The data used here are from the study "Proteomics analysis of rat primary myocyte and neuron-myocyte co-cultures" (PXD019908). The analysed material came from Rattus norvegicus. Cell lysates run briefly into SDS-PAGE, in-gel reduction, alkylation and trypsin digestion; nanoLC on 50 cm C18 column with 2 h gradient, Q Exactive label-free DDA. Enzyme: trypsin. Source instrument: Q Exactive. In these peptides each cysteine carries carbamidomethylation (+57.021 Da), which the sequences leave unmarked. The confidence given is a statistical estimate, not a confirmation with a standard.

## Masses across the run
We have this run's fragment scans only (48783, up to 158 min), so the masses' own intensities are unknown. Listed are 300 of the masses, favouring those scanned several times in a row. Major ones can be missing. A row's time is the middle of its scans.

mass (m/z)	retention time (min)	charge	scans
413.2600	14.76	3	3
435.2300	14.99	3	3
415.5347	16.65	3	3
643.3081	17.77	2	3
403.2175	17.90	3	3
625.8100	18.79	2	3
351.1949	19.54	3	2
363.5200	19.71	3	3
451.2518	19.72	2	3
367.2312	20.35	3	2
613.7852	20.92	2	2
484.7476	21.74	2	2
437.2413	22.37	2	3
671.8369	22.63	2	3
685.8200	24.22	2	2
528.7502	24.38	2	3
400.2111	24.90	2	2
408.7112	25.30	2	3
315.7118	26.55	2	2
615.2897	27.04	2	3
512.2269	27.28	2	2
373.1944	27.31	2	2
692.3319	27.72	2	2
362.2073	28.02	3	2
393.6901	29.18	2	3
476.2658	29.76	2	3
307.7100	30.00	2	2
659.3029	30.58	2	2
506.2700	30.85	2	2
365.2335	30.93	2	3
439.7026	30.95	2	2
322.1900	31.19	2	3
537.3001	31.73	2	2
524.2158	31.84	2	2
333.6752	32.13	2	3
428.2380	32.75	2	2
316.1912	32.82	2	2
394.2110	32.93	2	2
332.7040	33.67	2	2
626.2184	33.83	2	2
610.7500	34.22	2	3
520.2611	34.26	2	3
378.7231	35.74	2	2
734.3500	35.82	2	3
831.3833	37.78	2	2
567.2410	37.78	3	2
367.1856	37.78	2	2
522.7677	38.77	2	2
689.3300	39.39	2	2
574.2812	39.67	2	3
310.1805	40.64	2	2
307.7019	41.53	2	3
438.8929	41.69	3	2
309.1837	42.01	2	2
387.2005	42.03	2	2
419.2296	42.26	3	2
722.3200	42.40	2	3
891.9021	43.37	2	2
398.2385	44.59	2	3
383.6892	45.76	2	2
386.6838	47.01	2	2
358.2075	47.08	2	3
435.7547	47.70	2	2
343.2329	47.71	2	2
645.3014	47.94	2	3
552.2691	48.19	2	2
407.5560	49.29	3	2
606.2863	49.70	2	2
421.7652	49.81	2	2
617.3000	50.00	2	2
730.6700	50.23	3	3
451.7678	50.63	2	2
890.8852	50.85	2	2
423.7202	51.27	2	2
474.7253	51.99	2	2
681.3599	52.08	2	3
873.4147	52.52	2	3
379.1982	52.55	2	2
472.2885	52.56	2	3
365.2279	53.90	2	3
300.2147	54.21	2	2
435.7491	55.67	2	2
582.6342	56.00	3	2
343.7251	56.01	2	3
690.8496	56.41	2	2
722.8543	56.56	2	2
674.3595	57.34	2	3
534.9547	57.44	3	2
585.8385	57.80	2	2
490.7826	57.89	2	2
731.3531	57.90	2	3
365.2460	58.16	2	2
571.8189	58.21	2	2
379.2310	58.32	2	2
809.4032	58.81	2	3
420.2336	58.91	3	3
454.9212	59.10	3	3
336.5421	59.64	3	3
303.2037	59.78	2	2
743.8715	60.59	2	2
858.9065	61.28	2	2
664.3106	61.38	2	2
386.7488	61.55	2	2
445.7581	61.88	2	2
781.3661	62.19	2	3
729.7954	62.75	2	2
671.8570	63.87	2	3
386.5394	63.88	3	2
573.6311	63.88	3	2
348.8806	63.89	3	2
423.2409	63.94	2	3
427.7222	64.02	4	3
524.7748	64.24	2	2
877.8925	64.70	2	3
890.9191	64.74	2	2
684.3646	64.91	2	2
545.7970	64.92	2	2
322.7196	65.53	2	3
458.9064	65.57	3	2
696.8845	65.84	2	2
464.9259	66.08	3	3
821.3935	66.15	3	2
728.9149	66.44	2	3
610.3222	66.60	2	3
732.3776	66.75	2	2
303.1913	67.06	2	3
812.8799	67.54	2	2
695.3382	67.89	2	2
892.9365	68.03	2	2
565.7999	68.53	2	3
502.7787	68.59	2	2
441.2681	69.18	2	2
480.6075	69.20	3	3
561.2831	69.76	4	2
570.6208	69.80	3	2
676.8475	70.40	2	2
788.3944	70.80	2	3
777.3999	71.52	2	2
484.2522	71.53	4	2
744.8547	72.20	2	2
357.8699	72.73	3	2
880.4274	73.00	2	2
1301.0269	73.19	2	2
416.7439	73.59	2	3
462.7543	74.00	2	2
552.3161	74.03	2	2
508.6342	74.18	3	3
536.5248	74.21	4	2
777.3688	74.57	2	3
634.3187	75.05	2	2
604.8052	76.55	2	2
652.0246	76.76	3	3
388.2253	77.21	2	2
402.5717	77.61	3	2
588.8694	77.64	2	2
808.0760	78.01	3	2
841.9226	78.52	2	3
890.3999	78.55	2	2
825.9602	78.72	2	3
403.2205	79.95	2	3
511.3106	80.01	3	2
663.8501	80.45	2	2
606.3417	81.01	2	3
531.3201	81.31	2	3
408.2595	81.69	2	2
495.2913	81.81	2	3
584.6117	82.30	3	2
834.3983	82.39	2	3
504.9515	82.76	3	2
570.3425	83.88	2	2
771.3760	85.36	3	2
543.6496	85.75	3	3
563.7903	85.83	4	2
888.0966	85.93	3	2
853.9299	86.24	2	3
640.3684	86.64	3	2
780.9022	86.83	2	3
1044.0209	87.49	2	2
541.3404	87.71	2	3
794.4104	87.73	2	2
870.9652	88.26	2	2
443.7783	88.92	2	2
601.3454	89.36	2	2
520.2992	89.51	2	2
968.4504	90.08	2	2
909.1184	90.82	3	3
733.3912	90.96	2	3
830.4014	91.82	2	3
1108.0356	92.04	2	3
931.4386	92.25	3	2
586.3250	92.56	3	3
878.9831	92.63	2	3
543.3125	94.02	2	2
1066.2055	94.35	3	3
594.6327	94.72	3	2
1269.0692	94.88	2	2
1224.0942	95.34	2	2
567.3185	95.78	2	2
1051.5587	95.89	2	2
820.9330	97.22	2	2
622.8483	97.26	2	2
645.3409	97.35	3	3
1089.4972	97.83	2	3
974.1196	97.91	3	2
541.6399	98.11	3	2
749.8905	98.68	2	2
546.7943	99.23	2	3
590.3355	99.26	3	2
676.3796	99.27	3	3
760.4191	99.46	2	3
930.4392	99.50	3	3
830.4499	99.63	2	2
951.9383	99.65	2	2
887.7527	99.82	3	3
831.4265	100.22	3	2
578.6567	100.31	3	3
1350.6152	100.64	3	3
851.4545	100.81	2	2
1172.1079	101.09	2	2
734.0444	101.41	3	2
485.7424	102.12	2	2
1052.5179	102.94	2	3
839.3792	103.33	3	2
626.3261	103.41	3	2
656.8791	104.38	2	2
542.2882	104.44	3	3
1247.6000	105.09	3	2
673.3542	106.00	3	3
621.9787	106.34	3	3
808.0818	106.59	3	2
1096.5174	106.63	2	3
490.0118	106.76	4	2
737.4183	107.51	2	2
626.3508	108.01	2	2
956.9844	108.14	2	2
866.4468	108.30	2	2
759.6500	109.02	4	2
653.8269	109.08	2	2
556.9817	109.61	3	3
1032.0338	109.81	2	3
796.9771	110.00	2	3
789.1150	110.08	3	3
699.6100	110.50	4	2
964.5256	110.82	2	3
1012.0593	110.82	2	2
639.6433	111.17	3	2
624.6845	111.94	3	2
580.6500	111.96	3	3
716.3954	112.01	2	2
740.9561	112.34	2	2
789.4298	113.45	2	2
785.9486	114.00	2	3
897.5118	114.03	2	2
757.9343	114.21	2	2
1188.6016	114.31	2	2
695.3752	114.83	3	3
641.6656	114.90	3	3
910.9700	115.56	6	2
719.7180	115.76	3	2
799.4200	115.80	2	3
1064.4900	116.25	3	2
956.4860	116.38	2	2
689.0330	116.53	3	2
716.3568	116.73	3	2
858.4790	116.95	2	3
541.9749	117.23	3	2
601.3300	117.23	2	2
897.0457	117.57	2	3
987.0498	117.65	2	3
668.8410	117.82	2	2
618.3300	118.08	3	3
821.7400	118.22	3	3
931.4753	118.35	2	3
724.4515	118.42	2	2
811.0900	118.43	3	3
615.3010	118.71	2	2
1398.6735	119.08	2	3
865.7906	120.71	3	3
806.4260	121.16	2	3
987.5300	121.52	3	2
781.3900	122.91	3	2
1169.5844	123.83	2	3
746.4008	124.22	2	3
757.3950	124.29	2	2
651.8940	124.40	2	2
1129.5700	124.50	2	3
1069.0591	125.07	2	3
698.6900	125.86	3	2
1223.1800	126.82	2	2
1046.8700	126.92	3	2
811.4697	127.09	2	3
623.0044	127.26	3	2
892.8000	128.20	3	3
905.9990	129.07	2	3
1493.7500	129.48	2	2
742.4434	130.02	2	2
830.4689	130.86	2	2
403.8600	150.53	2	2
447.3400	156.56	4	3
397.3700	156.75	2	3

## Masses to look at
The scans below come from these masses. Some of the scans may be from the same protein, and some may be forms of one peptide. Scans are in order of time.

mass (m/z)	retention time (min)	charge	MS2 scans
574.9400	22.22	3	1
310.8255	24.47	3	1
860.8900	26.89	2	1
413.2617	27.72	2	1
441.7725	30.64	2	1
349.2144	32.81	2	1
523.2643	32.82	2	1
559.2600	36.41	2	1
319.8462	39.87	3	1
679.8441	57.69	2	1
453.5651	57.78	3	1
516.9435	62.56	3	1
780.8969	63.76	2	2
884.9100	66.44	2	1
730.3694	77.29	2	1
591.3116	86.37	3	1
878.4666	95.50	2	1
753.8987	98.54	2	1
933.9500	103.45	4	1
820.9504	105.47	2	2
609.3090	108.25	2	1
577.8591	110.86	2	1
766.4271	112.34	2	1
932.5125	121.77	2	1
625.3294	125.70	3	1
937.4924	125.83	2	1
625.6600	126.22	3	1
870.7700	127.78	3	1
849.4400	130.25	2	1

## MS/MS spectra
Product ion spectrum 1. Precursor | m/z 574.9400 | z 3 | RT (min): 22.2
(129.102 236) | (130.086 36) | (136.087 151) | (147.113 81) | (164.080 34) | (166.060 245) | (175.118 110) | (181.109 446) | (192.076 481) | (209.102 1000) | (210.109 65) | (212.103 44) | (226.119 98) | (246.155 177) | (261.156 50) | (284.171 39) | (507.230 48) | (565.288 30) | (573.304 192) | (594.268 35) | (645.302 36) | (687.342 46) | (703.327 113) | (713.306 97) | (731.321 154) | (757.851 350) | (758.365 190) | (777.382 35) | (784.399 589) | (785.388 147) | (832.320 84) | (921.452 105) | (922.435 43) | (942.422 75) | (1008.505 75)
Assignment: AHPQGSHSHPNPTEAR
Chance of being right: 99%
Source protein: WD repeat and FYVE domain-containing protein 3 (Wdfy3, A0A8I6A7K7)
Peaks accounted for:
* 209.102 = b2
* 784.399 = y7
* 181.109 = a2
* 757.851 = y14²⁺
* 573.304 = y5
* 246.155 = y2
* 175.118 = y1
* 921.452 = y8
* 226.119 = internal-PQ
* 1008.505 = y9
* 507.230 = internal-PQGSH
* 687.342 = y6
* 212.103 = internal-PN
* 645.302 = y12²⁺

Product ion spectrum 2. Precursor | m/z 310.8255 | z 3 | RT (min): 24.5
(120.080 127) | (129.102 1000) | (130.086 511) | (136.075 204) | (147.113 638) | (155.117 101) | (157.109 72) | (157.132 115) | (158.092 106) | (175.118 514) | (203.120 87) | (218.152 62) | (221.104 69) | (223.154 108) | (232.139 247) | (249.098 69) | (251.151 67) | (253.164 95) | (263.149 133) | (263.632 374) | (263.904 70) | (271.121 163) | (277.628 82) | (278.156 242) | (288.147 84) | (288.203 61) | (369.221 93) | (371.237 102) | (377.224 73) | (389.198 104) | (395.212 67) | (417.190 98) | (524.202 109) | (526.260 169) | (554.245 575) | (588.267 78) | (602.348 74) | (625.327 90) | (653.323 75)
Assignment: MREHVMK
Chance of being right: 99%
Source protein: Nucleobindin-1 (Nucb1, Q63083)
Peaks accounted for:
* 129.102 = y1-H2O
* 147.113 = y1
* 554.245 = b4
* 130.086 = y1-NH3
* 278.156 = y2
* 271.121 = b2-NH3
* 389.198 = a3
* 417.190 = b3
* 625.327 = a5
* 288.147 = b2
* 277.628 = b4²⁺
* 653.323 = b5
* 377.224 = y3

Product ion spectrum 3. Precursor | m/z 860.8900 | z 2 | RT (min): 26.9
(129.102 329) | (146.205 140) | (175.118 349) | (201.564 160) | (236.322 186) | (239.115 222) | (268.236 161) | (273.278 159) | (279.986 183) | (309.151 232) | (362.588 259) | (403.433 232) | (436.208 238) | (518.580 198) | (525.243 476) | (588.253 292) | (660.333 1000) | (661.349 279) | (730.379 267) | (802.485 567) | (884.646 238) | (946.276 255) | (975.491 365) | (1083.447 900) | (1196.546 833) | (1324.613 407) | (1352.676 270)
Assignment: TGTHQISTDSQESSSR
Chance of being right: 90%
Source protein: A-kinase anchor protein 10, mitochondrial (Akap10, A0A8I6ABZ8)
Peaks accounted for:
* 1083.447 = y10
* 1196.546 = y11
* 525.243 = b5
* 1324.613 = y12
* 175.118 = y1
* 436.208 = y4

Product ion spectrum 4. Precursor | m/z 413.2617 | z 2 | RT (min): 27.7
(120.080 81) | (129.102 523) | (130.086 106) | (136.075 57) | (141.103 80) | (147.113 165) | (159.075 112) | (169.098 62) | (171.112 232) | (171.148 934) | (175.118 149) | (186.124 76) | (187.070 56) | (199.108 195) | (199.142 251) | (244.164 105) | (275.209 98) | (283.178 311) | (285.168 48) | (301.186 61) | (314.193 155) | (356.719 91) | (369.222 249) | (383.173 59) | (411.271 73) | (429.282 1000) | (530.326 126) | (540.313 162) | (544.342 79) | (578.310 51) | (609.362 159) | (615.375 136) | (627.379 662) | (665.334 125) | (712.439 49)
Assignment: VVPTPGKK
Chance of being right: 99%
Source protein: Nucleolin (Ncl, P13383)
Peaks accounted for:
* 429.282 = y4
* 171.148 = a2
* 627.379 = y6
* 129.102 = y1-H2O
* 199.142 = b2
* 171.112 = internal-PT-CO
* 199.108 = internal-PT
* 147.113 = y1
* 609.362 = y6-H2O
* 314.193 = y6²⁺
* 530.326 = y5
* 130.086 = y1-NH3
* 275.209 = y2
* 186.124 = internal-GK
* 411.271 = y4-H2O

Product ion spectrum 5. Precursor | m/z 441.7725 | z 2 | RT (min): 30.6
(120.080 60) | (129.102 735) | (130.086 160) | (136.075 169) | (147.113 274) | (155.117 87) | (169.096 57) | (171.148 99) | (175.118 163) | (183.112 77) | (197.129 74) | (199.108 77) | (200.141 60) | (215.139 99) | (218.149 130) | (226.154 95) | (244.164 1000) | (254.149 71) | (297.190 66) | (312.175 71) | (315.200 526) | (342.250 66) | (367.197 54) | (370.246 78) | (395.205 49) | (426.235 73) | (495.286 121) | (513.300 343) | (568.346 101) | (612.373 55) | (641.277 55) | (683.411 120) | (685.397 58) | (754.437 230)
Assignment: KAAVPTPAK
Chance of being right: 99%
Source protein: Nucleolin (Ncl, P13383)
Peaks accounted for:
* 129.102 = y1-H2O
* 315.200 = y3
* 513.300 = y5
* 147.113 = y1
* 754.437 = y8
* 130.086 = y1-NH3
* 218.149 = y2
* 495.286 = y5-H2O
* 683.411 = y7
* 568.346 = b6
* 370.246 = b4
* 199.108 = internal-PT
* 183.112 = b2-NH3
* 197.129 = internal-VP
* 254.149 = b3-NH3
* 342.250 = a4
* 297.190 = y3-H2O
* 200.141 = b2
* 169.096 = internal-PA
* 612.373 = y6
* 367.197 = internal-PTPA

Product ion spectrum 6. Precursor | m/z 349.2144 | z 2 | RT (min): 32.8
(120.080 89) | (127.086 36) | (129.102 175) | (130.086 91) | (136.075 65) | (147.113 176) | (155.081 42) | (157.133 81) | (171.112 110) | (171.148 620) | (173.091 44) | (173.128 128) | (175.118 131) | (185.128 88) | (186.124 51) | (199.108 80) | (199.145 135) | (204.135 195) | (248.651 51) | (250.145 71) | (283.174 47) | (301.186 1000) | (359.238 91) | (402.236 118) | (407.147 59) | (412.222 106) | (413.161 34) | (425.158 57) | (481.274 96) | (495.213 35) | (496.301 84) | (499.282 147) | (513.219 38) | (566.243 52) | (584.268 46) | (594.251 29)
Compared with scan 4, this peptide measures about 128.09 Da lighter. The peaks in common include that scan's b2 and y1. Shifted by that mass, divided by the ion's charge: scan 4's y4 to 301.186 (y3 here), y5 to 402.236 (y4 here), y6 to 499.282 (y5 here), y6²⁺ to 250.145 (y5²⁺ here).
Assignment: VVPTPGK
Chance of being right: 99%
Source protein: Nucleolin (Ncl, P13383)
Peaks accounted for:
* 301.186 = y3
* 171.148 = a2
* 204.135 = y2
* 147.113 = y1
* 129.102 = y1-H2O
* 499.282 = y5
* 199.145 = b2
* 402.236 = y4
* 171.112 = internal-PT-CO
* 481.274 = y5-H2O
* 130.086 = y1-NH3
* 199.108 = internal-PT
* 250.145 = y5²⁺
* 186.124 = y2-H2O
* 283.174 = y3-H2O
* 155.081 = internal-PG
* 127.086 = internal-PG-CO

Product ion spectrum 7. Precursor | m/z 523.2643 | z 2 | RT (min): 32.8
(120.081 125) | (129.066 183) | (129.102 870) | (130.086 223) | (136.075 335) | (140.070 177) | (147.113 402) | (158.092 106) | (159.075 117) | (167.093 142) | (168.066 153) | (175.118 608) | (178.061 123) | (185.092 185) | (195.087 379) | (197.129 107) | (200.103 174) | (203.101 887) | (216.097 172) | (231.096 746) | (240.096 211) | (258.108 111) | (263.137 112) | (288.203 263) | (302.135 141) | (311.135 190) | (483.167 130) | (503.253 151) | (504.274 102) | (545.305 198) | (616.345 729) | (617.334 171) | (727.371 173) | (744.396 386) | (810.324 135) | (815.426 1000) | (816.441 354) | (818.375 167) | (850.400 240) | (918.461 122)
Assignment: TEAQAQELR
Chance of being right: 99%
Source protein: FYVE and coiled-coil domain-containing protein 1 (Fyco1, D3Z9D2)
Peaks accounted for:
* 815.426 = y7
* 203.101 = a2
* 231.096 = b2
* 616.345 = y5
* 175.118 = y1
* 744.396 = y6
* 288.203 = y2
* 240.096 = internal-QE-H2O
* 545.305 = y4
* 200.103 = internal-AQ
* 727.371 = y6-NH3
* 302.135 = b3
* 258.108 = internal-QE
* 158.092 = y1-NH3

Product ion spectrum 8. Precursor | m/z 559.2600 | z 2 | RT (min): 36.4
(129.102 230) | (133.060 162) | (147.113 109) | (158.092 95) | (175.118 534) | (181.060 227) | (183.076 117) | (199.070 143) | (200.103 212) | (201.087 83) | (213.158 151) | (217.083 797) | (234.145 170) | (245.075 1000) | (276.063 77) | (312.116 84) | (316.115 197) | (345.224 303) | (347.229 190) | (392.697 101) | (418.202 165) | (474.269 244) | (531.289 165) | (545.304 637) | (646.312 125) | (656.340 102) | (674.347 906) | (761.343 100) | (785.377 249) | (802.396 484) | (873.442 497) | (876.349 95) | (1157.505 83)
Assignment: DEAQEAEAVR
Chance of being right: 99%
Source protein: Alpha-N-acetylglucosaminidase (Naglu, D3ZZL3)
Peaks accounted for:
* 245.075 = b2
* 674.347 = y6
* 217.083 = a2
* 545.304 = y5
* 175.118 = y1
* 873.442 = y8
* 802.396 = y7
* 345.224 = y3
* 785.377 = y7-NH3
* 474.269 = y4
* 200.103 = internal-AQ
* 316.115 = b3
* 183.076 = internal-EA-H2O
* 656.340 = y6-H2O
* 392.697 = y7-H2O²⁺
* 158.092 = y1-NH3
* 201.087 = internal-EA

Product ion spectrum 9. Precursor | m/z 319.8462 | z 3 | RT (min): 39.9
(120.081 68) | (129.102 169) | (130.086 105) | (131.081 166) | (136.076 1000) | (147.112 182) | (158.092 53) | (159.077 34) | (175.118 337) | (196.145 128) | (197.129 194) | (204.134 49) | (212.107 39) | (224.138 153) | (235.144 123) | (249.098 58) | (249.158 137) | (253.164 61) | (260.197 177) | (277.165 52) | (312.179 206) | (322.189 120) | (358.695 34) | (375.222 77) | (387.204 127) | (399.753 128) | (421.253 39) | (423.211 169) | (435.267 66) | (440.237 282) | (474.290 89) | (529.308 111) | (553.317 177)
Assignment: QLYLQHR
Chance of being right: 99%
Source protein: Alpha-N-acetylglucosaminidase (Naglu, D3ZZL3)
Peaks accounted for:
* 136.076 = Imm-Y
* 175.118 = y1
* 440.237 = y3
* 312.179 = y2
* 553.317 = y4
* 423.211 = y3-NH3
* 224.138 = b2-H2O
* 387.204 = b3-H2O
* 158.092 = y1-NH3
* 277.165 = y4²⁺
* 212.107 = y3-NH3²⁺
* 358.695 = y5²⁺

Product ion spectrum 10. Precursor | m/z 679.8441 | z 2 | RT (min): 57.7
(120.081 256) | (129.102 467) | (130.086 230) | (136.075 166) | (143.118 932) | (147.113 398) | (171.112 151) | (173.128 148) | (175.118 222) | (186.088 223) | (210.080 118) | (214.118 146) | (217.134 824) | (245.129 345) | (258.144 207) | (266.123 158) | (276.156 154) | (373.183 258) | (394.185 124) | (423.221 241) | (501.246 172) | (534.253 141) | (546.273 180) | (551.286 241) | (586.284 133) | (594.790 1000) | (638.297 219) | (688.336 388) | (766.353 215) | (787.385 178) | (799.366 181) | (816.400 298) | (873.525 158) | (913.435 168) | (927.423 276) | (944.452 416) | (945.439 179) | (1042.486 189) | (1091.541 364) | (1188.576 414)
Assignment: GIPFQQHQFEK
Chance of being right: 99%
Source protein: Alpha-N-acetylglucosaminidase (Naglu, D3ZZL3)
Peaks accounted for:
* 594.790 = y9²⁺
* 143.118 = a2
* 217.134 = internal-PF-CO
* 129.102 = y1-H2O
* 944.452 = y7
* 1188.576 = y9
* 147.113 = y1
* 688.336 = y5
* 1091.541 = y8
* 245.129 = internal-PF
* 816.400 = y6
* 927.423 = y7-NH3
* 373.183 = internal-PFQ
* 120.081 = Imm-F
* 423.221 = y3
* 551.286 = y4
* 130.086 = y1-NH3
* 258.144 = y2-H2O
* 799.366 = y6-NH3
* 546.273 = y8²⁺
* 501.246 = internal-PFQQ
* 266.123 = internal-QH
* 276.156 = y2
* 171.112 = b2
* 534.253 = y4-NH3
* 586.284 = y9-NH3²⁺
* 394.185 = internal-QQH

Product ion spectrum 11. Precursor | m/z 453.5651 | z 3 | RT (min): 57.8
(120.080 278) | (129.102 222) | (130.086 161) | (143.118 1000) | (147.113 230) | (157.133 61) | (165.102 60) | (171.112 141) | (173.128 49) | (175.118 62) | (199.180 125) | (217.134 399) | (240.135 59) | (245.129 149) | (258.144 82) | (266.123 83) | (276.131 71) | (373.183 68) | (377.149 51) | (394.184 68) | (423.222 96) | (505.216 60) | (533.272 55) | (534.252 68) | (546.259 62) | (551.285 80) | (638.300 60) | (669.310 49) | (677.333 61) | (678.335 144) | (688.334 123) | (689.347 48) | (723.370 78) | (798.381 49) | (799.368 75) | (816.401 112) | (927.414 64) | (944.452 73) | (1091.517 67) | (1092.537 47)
The same neutral mass as scan 10, at another charge and at about the same time. The peaks in common include that scan's y1, y3, y4, y5, y6, y7, y8 and y8²⁺.
Assignment: GIPFQQHQFEK
Chance of being right: 99%
Source protein: Alpha-N-acetylglucosaminidase (Naglu, D3ZZL3)
Peaks accounted for:
* 143.118 = a2
* 217.134 = internal-PF-CO
* 120.080 = Imm-F
* 147.113 = y1
* 129.102 = y1-H2O
* 130.086 = y1-NH3
* 245.129 = internal-PF
* 171.112 = b2
* 688.334 = y5
* 816.401 = y6
* 423.222 = y3
* 266.123 = internal-QH
* 258.144 = y2-H2O
* 551.285 = y4
* 799.368 = y6-NH3
* 944.452 = y7
* 276.131 = internal-FQ
* 534.252 = y4-NH3
* 394.184 = internal-QQH
* 373.183 = internal-PFQ
* 1091.517 = y8
* 927.414 = y7-NH3
* 546.259 = y8²⁺
* 638.300 = internal-PFQQH
* 533.272 = y4-H2O
* 798.381 = y6-H2O

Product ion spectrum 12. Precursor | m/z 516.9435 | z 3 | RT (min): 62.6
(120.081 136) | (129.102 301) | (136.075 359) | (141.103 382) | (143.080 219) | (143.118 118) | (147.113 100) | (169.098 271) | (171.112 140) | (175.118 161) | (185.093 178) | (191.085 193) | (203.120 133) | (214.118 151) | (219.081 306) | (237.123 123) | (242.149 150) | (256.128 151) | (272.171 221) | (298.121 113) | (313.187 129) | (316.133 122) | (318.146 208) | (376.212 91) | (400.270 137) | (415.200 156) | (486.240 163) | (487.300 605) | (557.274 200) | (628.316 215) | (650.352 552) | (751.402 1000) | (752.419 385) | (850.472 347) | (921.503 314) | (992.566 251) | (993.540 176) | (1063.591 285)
Assignment: APSMVAAAVTYSKPR
Chance of being right: 99%
Source protein: ATP synthase F(0) complex subunit g, mitochondrial (Atp5mg, Q6PDU7)
Peaks accounted for:
* 751.402 = y6
* 487.300 = y4
* 650.352 = y5
* 141.103 = a2
* 136.075 = Imm-Y
* 850.472 = y7
* 921.503 = y8
* 219.081 = internal-SM
* 1063.591 = y10
* 169.098 = b2
* 992.566 = y9
* 272.171 = y2
* 143.080 = internal-AA
* 628.316 = b7
* 318.146 = internal-SMV
* 557.274 = b6
* 191.085 = internal-SM-CO
* 185.093 = internal-PS
* 486.240 = b5
* 175.118 = y1
* 415.200 = internal-PSMV
* 256.128 = b3
* 214.118 = internal-AAA
* 242.149 = internal-VAA
* 171.112 = internal-VA
* 400.270 = y3
* 313.187 = internal-SKP
* 316.133 = internal-PSM
* 143.118 = internal-VA-CO
* 298.121 = internal-PSM-H2O
* 376.212 = y6²⁺

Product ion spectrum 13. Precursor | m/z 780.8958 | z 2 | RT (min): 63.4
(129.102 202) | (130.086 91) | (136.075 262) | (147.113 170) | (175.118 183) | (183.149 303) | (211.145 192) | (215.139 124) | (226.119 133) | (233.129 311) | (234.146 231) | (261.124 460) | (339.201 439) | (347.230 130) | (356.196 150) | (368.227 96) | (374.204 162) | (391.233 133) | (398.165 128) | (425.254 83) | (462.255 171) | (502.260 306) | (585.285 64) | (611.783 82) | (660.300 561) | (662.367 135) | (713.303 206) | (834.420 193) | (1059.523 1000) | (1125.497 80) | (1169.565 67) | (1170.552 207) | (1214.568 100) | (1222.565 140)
Assignment: YPIQPQGDTVDLSK
Chance of being right: 99%
Source protein: Alpha-N-acetylglucosaminidase (Naglu, D3ZZL3)
Peaks accounted for:
* 1059.523 = y10
* 261.124 = b2
* 339.201 = internal-PIQ
* 233.129 = a2
* 502.260 = b4
* 183.149 = internal-PI-CO
* 136.075 = Imm-Y
* 234.146 = y2
* 1170.552 = y11-NH3
* 129.102 = y1-H2O
* 834.420 = y8
* 211.145 = internal-PI
* 462.255 = y4
* 147.113 = y1
* 374.204 = b3
* 356.196 = b3-H2O
* 662.367 = y6
* 226.119 = internal-QP
* 347.230 = y3
* 398.165 = internal-PQGD
* 1214.568 = b11
* 130.086 = y1-NH3
* 1169.565 = y11-H2O
* 585.285 = y11-H2O²⁺

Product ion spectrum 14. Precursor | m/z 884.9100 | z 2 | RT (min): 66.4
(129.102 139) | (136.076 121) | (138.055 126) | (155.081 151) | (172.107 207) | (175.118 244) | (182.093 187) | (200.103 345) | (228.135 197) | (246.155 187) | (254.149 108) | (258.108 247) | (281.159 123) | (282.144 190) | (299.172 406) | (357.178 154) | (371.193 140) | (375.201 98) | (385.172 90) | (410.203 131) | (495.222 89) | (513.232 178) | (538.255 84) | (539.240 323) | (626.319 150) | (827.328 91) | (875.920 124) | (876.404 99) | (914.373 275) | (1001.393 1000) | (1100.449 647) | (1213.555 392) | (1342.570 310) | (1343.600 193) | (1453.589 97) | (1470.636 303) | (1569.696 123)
Assignment: QAVQELVSSCYEEAR
Chance of being right: 99%
Source protein: Alpha-N-acetylglucosaminidase (Naglu, D3ZZL3)
Peaks accounted for:
* 1001.393 = y8
* 1100.449 = y9
* 299.172 = b3
* 1213.555 = y10
* 200.103 = b2
* 539.240 = b5-NH3
* 1342.570 = y11
* 1470.636 = y12
* 914.373 = y7
* 258.108 = internal-QE
* 175.118 = y1
* 172.107 = a2
* 228.135 = internal-VQ
* 282.144 = b3-NH3
* 182.093 = b2-H2O
* 246.155 = y2
* 371.193 = internal-QEL
* 410.203 = b4-NH3
* 875.920 = p-H2O²⁺
* 1569.696 = y13
* 281.159 = b3-H2O
* 136.076 = Imm-Y
* 876.404 = p-NH3²⁺
* 375.201 = y3
* 1453.589 = y12-NH3
* 827.328 = y6
* 538.255 = b5-H2O

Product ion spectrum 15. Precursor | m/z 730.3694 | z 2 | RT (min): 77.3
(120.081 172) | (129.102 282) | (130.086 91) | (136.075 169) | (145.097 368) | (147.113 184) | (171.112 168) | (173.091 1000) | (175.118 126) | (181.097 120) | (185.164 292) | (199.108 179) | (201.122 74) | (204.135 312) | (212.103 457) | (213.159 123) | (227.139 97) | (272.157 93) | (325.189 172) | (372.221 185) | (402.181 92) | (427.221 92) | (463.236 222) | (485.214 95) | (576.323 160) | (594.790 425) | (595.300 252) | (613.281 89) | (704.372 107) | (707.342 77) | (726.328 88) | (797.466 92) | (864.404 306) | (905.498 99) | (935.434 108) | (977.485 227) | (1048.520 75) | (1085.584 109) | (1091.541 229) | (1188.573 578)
Assignment: LASPLNCGAWDKK
Chance of being right: 98%
Source protein: WD repeat and FYVE domain-containing protein 3 (Wdfy3, A0A8I6A7K7)
Peaks accounted for:
* 1188.573 = y10
* 594.790 = y10²⁺
* 864.404 = y7
* 129.102 = y1-H2O
* 1091.541 = y9
* 372.221 = y3-H2O
* 147.113 = y1
* 325.189 = internal-PLN
* 576.323 = y4
* 704.372 = y6
* 485.214 = internal-PLNC
* 272.157 = b3
* 130.086 = y1-NH3

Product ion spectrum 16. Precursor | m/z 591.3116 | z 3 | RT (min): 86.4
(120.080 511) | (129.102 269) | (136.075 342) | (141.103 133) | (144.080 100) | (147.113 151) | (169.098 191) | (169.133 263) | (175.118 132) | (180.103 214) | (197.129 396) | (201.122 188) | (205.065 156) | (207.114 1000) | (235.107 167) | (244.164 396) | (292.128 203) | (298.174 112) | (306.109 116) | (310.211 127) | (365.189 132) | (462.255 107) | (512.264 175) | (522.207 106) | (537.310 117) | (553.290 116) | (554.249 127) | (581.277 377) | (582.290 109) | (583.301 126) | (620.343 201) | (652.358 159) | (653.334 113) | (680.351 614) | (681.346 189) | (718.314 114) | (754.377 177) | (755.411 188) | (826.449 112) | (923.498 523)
Assignment: SFGM[+15.9949]TPVLPAFAGHVPK
Chance of being right: 99%
Source protein: Alpha-N-acetylglucosaminidase (Naglu, D3ZZL3)
Peaks accounted for:
* 207.114 = a2
* 923.498 = y9
* 120.080 = Imm-F
* 197.129 = internal-PV
* 244.164 = y2
* 581.277 = internal-PAFAGH
* 129.102 = y1-H2O
* 169.133 = internal-PV-CO
* 292.128 = b3
* 755.411 = y7
* 235.107 = b2
* 205.065 = internal-GM[+15.9949]
* 147.113 = y1
* 365.189 = internal-AGHV
* 310.211 = internal-PVL
* 537.310 = y5
* 306.109 = internal-GM[+15.9949]T
* 718.314 = b7-H2O
* 826.449 = y8
* 298.174 = internal-TPV
* 462.255 = y9²⁺
* 522.207 = b5-H2O

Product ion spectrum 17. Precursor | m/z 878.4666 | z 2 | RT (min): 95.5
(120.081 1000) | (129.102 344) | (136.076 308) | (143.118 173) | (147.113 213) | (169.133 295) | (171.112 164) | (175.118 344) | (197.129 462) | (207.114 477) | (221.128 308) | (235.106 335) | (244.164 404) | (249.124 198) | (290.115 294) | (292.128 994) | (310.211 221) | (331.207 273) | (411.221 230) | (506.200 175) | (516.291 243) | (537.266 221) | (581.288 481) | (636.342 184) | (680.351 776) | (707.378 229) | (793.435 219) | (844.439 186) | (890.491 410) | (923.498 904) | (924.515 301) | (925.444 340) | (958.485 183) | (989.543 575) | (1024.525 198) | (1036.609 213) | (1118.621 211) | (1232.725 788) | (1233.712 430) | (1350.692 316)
Relative to scan 16, the neutral mass is about 15.99 Da lighter. The peaks in common include that scan's b2, b3, y1, y2 and y9.
Assignment: SFGMTPVLPAFAGHVPK
Chance of being right: 90%
Source protein: Alpha-N-acetylglucosaminidase (Naglu, D3ZZL3)
Peaks accounted for:
* 120.081 = Imm-F
* 292.128 = b3
* 923.498 = y9
* 1232.725 = y12
* 207.114 = a2
* 244.164 = y2
* 129.102 = y1-H2O
* 235.106 = b2
* 290.115 = internal-GMT
* 310.211 = internal-PVL
* 147.113 = y1
* 1036.609 = y10
* 1118.621 = y11-NH3
* 506.200 = b5-H2O

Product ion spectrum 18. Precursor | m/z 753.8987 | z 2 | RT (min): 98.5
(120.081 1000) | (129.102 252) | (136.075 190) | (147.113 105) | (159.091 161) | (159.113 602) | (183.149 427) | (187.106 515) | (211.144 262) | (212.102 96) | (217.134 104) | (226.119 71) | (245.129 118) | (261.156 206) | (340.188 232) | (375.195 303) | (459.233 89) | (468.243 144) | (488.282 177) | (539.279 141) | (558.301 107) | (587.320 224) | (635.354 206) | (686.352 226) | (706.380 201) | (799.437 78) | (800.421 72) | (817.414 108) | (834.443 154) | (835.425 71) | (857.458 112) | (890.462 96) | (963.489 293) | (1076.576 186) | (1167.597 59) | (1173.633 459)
Assignment: SVFPLEQAFINNK
Chance of being right: 99%
Source protein: Alpha-N-acetylglucosaminidase (Naglu, D3ZZL3)
Peaks accounted for:
* 120.081 = Imm-F
* 159.113 = a2
* 187.106 = b2
* 1173.633 = y10
* 183.149 = internal-PL-CO
* 375.195 = y3
* 963.489 = y8
* 211.144 = internal-PL
* 129.102 = y1-H2O
* 340.188 = internal-PLE
* 686.352 = internal-PLEQAF
* 587.320 = y10²⁺
* 261.156 = y2
* 635.354 = y5
* 706.380 = y6
* 1076.576 = y9
* 488.282 = y4
* 834.443 = y7
* 468.243 = internal-PLEQ
* 539.279 = internal-PLEQA
* 245.129 = internal-FP
* 817.414 = y7-NH3
* 147.113 = y1
* 217.134 = internal-FP-CO

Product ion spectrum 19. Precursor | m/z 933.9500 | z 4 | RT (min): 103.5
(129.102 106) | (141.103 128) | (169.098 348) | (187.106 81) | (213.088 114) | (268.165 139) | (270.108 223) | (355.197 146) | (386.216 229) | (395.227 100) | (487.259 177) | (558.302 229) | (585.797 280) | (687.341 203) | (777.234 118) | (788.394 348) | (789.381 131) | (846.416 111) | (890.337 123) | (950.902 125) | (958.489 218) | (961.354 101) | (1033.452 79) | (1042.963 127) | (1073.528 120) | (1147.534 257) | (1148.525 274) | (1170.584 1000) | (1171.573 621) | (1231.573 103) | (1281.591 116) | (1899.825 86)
Assignment: DFCGCHIAWSSSQLHLPSPLPAVPDGLTEATPNR picked at isotope +2
Chance of being right: 90%
Source protein: Alpha-N-acetylglucosaminidase (Naglu, D3ZZL3)
Peaks accounted for:
* 1170.584 = y11
* 788.394 = y7
* 169.098 = internal-PA
* 585.797 = y11²⁺
* 1147.534 = b20²⁺
* 558.302 = y5
* 386.216 = y3
* 270.108 = internal-PDG
* 958.489 = y9
* 687.341 = y6
* 487.259 = y4
* 268.165 = internal-PAV
* 141.103 = internal-PA-CO
* 890.337 = b7
* 1073.528 = y10
* 777.234 = b6
* 213.088 = internal-PD
* 1231.573 = b22²⁺
* 961.354 = b8
* 395.227 = internal-LPSP
* 1899.825 = b16
* 1033.452 = b18-H2O²⁺

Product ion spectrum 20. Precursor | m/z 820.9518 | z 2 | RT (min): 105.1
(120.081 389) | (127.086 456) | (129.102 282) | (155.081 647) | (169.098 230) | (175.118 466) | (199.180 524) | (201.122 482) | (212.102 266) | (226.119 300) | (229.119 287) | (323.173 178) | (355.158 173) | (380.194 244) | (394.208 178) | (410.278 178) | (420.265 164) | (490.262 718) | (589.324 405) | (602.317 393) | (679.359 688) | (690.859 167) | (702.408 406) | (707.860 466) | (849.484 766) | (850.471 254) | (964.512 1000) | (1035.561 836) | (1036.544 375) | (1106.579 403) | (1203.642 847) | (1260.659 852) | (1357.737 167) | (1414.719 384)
Assignment: LLGPGPAADFLVSVER
Chance of being right: 99%
Source protein: Alpha-N-acetylglucosaminidase (Naglu, D3ZZL3)
Peaks accounted for:
* 964.512 = y8
* 1260.659 = y12
* 1203.642 = y11
* 1035.561 = y9
* 849.484 = y7
* 490.262 = y4
* 679.359 = y13²⁺
* 155.081 = internal-GP
* 199.180 = a2
* 201.122 = internal-VE-CO
* 175.118 = y1
* 707.860 = y14²⁺
* 127.086 = internal-GP-CO
* 702.408 = y6
* 589.324 = y5
* 1106.579 = y10
* 602.317 = y11²⁺
* 120.081 = Imm-F
* 1414.719 = y14
* 226.119 = internal-GPA
* 229.119 = internal-VE
* 212.102 = internal-GPG
* 169.098 = internal-PA
* 394.208 = internal-PGPAA
* 323.173 = internal-PGPA
* 355.158 = internal-PAAD
* 1357.737 = y13
* 420.265 = b5-H2O

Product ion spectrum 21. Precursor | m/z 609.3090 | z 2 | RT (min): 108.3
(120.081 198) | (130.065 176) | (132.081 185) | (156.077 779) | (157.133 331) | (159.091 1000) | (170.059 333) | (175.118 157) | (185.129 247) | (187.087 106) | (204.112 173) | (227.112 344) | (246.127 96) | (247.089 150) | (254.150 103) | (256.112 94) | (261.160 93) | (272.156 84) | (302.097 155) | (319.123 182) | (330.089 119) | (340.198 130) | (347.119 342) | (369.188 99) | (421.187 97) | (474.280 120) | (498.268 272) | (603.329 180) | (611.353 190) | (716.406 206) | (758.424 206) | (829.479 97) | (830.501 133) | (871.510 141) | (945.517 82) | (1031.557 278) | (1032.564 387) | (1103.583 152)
Assignment: WCLFLGTLAH
Chance of being right: 99%
Source protein: Alpha-N-acetylglucosaminidase (Naglu, D3ZZL3)
Peaks accounted for:
* 159.091 = Imm-W
* 156.077 = y1
* 227.112 = y2
* 347.119 = b2
* 157.133 = internal-LA-CO
* 498.268 = y5
* 185.129 = internal-LA
* 758.424 = y7
* 120.081 = Imm-F
* 611.353 = y6
* 319.123 = a2
* 871.510 = y8
* 340.198 = y3
* 261.160 = internal-LF

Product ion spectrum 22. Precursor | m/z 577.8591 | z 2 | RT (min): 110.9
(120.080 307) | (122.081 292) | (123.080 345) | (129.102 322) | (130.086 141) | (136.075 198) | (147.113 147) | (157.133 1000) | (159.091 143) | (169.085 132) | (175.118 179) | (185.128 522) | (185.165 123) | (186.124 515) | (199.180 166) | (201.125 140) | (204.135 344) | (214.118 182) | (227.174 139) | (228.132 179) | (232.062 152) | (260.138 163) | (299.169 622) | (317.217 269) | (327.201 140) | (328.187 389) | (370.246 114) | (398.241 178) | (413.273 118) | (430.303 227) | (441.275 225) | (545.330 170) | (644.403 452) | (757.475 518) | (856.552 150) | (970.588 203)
Assignment: ALNVIVDLLGK
Chance of being right: 99%
Source protein: Secernin 3 (Scrn3, A0A0G2K189)
Peaks accounted for:
* 157.133 = a2
* 299.169 = b3
* 185.128 = b2
* 757.475 = y7
* 186.124 = y2-H2O
* 644.403 = y6
* 328.187 = internal-IVD
* 204.135 = y2
* 129.102 = y1-H2O
* 317.217 = y3
* 430.303 = y4
* 970.588 = y9
* 214.118 = internal-NV
* 398.241 = b4
* 545.330 = y5
* 199.180 = internal-LL-CO
* 856.552 = y8
* 147.113 = y1
* 130.086 = y1-NH3
* 327.201 = internal-LNV
* 227.174 = internal-LL
* 413.273 = y4-NH3
* 370.246 = y7-H2O²⁺

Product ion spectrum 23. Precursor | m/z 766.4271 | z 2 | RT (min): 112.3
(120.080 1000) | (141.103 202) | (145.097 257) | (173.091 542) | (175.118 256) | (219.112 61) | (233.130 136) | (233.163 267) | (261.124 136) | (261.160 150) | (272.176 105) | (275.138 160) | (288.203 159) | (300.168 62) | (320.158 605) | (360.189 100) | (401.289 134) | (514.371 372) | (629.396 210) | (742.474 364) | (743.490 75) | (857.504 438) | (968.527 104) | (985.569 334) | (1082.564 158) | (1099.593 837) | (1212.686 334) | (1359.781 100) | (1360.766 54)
Assignment: TAFLNQDLDLLLR
Chance of being right: 99%
Source protein: Alpha-N-acetylglucosaminidase (Naglu, D3ZZL3)
Peaks accounted for:
* 120.080 = Imm-F
* 1099.593 = y9
* 320.158 = b3
* 173.091 = b2
* 857.504 = y7
* 514.371 = y4
* 742.474 = y6
* 985.569 = y8
* 1212.686 = y10
* 233.163 = internal-FL-CO
* 145.097 = a2
* 175.118 = y1
* 629.396 = y5
* 288.203 = y2
* 1082.564 = y9-NH3
* 261.160 = internal-FL
* 401.289 = y3
* 968.527 = y8-NH3
* 1359.781 = y11
* 219.112 = internal-AF

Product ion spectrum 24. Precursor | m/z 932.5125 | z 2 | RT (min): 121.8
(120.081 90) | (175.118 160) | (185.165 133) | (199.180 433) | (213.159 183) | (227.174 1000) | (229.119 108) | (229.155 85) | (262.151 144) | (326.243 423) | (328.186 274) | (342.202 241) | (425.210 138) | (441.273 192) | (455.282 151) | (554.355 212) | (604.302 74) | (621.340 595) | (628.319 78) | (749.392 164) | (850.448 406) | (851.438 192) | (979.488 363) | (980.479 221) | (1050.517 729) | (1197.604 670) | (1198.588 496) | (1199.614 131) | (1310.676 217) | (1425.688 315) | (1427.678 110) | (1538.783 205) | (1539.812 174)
Assignment: LLVLDLFAETQPVYSR
Chance of being right: 99%
Source protein: Alpha-N-acetylglucosaminidase (Naglu, D3ZZL3)
Peaks accounted for:
* 227.174 = b2
* 1050.517 = y9
* 1197.604 = y10
* 621.340 = y5
* 199.180 = a2
* 326.243 = b3
* 850.448 = y7
* 979.488 = y8
* 1425.688 = y12
* 328.186 = internal-VLD
* 342.202 = internal-LDL
* 1310.676 = y11
* 554.355 = b5
* 1538.783 = y13
* 441.273 = internal-LVLD
* 213.159 = internal-LV
* 749.392 = y6
* 175.118 = y1
* 262.151 = y2
* 425.210 = y3
* 185.165 = internal-LV-CO
* 229.119 = internal-LD
* 120.081 = Imm-F
* 604.302 = y5-NH3

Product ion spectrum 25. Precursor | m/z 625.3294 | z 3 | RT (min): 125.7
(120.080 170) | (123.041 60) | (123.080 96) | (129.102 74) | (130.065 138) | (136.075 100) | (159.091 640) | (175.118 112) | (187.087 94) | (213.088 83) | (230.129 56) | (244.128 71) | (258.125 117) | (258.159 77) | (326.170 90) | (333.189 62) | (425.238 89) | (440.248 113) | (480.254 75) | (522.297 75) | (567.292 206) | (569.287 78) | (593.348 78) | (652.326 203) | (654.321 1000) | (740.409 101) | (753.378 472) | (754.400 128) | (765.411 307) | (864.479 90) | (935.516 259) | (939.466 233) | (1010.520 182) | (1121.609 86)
Assignment: KDPVPDLVAWVSSFASR
Chance of being right: 99%
Source protein: Alpha-N-acetylglucosaminidase (Naglu, D3ZZL3)
Peaks accounted for:
* 654.321 = y6
* 159.091 = Imm-W
* 753.378 = y7
* 765.411 = b7
* 935.516 = b9
* 939.466 = y8
* 567.292 = y5
* 652.326 = b6
* 120.080 = Imm-F
* 258.125 = internal-AW
* 440.248 = b4
* 175.118 = y1
* 864.479 = b8
* 326.170 = internal-PDL
* 425.238 = internal-VPDL
* 1121.609 = b10
* 213.088 = internal-DP
* 480.254 = y4
* 244.128 = b2
* 333.189 = y3
* 230.129 = internal-AW-CO

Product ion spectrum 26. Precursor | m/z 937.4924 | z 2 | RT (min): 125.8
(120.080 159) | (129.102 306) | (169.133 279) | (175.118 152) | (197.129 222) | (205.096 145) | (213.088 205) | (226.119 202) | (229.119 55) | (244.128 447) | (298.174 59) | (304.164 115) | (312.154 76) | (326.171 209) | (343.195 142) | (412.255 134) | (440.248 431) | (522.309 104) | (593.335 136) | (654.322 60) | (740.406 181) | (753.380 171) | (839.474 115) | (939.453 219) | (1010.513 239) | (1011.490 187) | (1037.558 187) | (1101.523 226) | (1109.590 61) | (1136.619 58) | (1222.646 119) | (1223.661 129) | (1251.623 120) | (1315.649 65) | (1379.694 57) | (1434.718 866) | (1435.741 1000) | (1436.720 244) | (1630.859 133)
Same neutral mass as scan 25, in a different charge state and at about the same time. Recurring here: that scan's b2, b4, y1, y6, y7 and y8.
Assignment: KDPVPDLVAWVSSFASR
Chance of being right: 99%
Source protein: Alpha-N-acetylglucosaminidase (Naglu, D3ZZL3)
Peaks accounted for:
* 1434.718 = y13
* 244.128 = b2
* 440.248 = b4
* 169.133 = internal-PV-CO
* 1010.513 = y9
* 197.129 = internal-PV
* 939.453 = y8
* 326.171 = internal-PDL
* 213.088 = internal-DP
* 226.119 = b2-H2O
* 753.380 = y7
* 120.080 = Imm-F
* 175.118 = y1
* 412.255 = a4
* 1630.859 = y15
* 1222.646 = y11
* 312.154 = internal-DPV
* 1109.590 = y10
* 654.322 = y6
* 229.119 = internal-DL
Probable co-eluting peptide: FGVEQDVDM[+15.9949]VFASFIR (2+), giving b2 205.096, b3 304.164, y5 593.335, y6 740.406, y7 839.474

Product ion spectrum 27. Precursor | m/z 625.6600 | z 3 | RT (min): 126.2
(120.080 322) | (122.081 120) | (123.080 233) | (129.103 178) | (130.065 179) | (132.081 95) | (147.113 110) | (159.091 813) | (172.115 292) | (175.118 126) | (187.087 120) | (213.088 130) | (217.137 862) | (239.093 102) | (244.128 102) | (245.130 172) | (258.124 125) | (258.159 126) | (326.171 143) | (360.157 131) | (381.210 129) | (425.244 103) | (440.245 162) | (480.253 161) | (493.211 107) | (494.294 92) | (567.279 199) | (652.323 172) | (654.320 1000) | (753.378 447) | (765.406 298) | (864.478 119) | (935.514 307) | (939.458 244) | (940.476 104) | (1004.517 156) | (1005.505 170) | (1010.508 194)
Assignment: KDPVPDLVAWVSSFASR picked at isotope +1
Chance of being right: 99%
Source protein: Alpha-N-acetylglucosaminidase (Naglu, D3ZZL3)
Peaks accounted for:
* 654.320 = y6
* 159.091 = Imm-W
* 753.378 = y7
* 120.080 = Imm-F
* 935.514 = b9
* 765.406 = b7
* 939.458 = y8
* 567.279 = y5
* 1010.508 = y9
* 652.323 = b6
* 440.245 = b4
* 480.253 = y4
* 326.171 = internal-PDL
* 213.088 = internal-DP
* 175.118 = y1
* 258.124 = internal-AW
* 864.478 = b8
* 244.128 = b2

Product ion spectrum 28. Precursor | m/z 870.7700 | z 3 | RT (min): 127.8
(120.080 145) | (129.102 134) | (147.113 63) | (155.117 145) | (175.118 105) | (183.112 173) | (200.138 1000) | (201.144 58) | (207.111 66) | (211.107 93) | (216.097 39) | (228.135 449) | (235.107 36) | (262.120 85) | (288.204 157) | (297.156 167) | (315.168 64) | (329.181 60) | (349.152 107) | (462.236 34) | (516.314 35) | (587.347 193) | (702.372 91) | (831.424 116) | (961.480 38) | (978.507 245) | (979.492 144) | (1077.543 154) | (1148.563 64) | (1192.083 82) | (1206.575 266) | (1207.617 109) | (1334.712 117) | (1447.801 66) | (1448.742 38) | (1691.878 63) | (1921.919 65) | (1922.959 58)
Assignment: NLSFNITEDELKEVFEDAVEIR
Chance of being right: 99%
Source protein: Nucleolin (Ncl, P13383)
Peaks accounted for:
* 200.138 = a2
* 228.135 = b2
* 978.507 = y8
* 587.347 = y5
* 297.156 = b3-H2O
* 288.204 = y2
* 1077.543 = y9
* 120.080 = Imm-F
* 1334.712 = y11
* 831.424 = y7
* 349.152 = internal-SFN
* 175.118 = y1
* 211.107 = b2-NH3
* 702.372 = y6
* 262.120 = internal-FN
* 1192.083 = y20²⁺
* 1447.801 = y12
* 1921.919 = y16
* 1148.563 = y19²⁺
* 315.168 = b3
* 1691.878 = y14
* 329.181 = internal-NIT
* 201.144 = a2 M+1
* 961.480 = y16²⁺
* 235.107 = internal-SF
* 516.314 = y4
* 462.236 = b4

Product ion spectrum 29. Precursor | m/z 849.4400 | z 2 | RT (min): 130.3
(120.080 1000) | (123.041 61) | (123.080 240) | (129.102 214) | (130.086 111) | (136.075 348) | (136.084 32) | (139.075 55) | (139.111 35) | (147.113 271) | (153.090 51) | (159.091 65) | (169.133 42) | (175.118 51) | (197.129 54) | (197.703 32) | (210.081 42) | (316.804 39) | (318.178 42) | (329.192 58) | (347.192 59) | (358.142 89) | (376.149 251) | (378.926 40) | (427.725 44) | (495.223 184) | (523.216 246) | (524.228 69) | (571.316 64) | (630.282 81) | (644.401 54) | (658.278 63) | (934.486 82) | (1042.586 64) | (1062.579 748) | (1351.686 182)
Assignment: unidentified

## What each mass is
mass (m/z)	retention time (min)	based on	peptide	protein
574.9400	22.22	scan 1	AHPQGSHSHPNPTEAR	Wdfy3
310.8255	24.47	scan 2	MREHVMK	Nucb1
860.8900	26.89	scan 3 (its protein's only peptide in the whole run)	TGTHQISTDSQESSSR	Akap10 (rests on one peptide)
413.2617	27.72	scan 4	VVPTPGKK	Ncl
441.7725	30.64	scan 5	KAAVPTPAK	Ncl
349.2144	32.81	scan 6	VVPTPGK	Ncl
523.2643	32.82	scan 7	TEAQAQELR	Fyco1
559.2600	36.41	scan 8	DEAQEAEAVR	Naglu
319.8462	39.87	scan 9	QLYLQHR	Naglu
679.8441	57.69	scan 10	GIPFQQHQFEK	Naglu
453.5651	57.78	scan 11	GIPFQQHQFEK	Naglu
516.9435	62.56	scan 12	APSMVAAAVTYSKPR	Atp5mg
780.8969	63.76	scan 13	YPIQPQGDTVDLSK	Naglu
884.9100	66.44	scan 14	QAVQELVSSCYEEAR	Naglu
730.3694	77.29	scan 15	LASPLNCGAWDKK	Wdfy3
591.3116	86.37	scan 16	SFGM[+15.9949]TPVLPAFAGHVPK	Naglu
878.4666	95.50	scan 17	SFGMTPVLPAFAGHVPK	Naglu
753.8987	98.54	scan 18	SVFPLEQAFINNK	Naglu
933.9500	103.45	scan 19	DFCGCHIAWSSSQLHLPSPLPAVPDGLTEATPNR picked at isotope +2	Naglu
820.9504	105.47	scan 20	LLGPGPAADFLVSVER	Naglu
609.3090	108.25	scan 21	WCLFLGTLAH	Naglu
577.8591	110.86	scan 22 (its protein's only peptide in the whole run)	ALNVIVDLLGK	Scrn3 (rests on one peptide)
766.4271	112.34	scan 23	TAFLNQDLDLLLR	Naglu
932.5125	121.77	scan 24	LLVLDLFAETQPVYSR	Naglu
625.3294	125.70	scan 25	KDPVPDLVAWVSSFASR	Naglu
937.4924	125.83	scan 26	KDPVPDLVAWVSSFASR	Naglu
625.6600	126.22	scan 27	KDPVPDLVAWVSSFASR picked at isotope +1	Naglu
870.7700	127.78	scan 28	NLSFNITEDELKEVFEDAVEIR	Ncl
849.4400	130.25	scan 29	no label	-

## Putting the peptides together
- Scans 1 and 15: 2 peptides of WD repeat and FYVE domain-containing protein 3 (Wdfy3, A0A8I6A7K7). These scans cover residues 946-958 and 3359-3374 of its 3525 residues.
- Scans 4, 5, 6 and 28: 4 peptides of Nucleolin (Ncl, P13383). These scans cover residues 71-79, 103-110 and 403-424 of its 713 residues.
- Scans 8, 9, 10, 11, 13, 14, 16, 17, 18, 19, 20, 21, 23, 24, 25, 26 and 27: 13 peptides of Alpha-N-acetylglucosaminidase (Naglu, D3ZZL3). These scans cover residues 22-31, 37-52, 93-126, 220-226, 233-249, 376-391, 463-479, 564-591, 673-682, 687-710 and 713-726 of its 739 residues.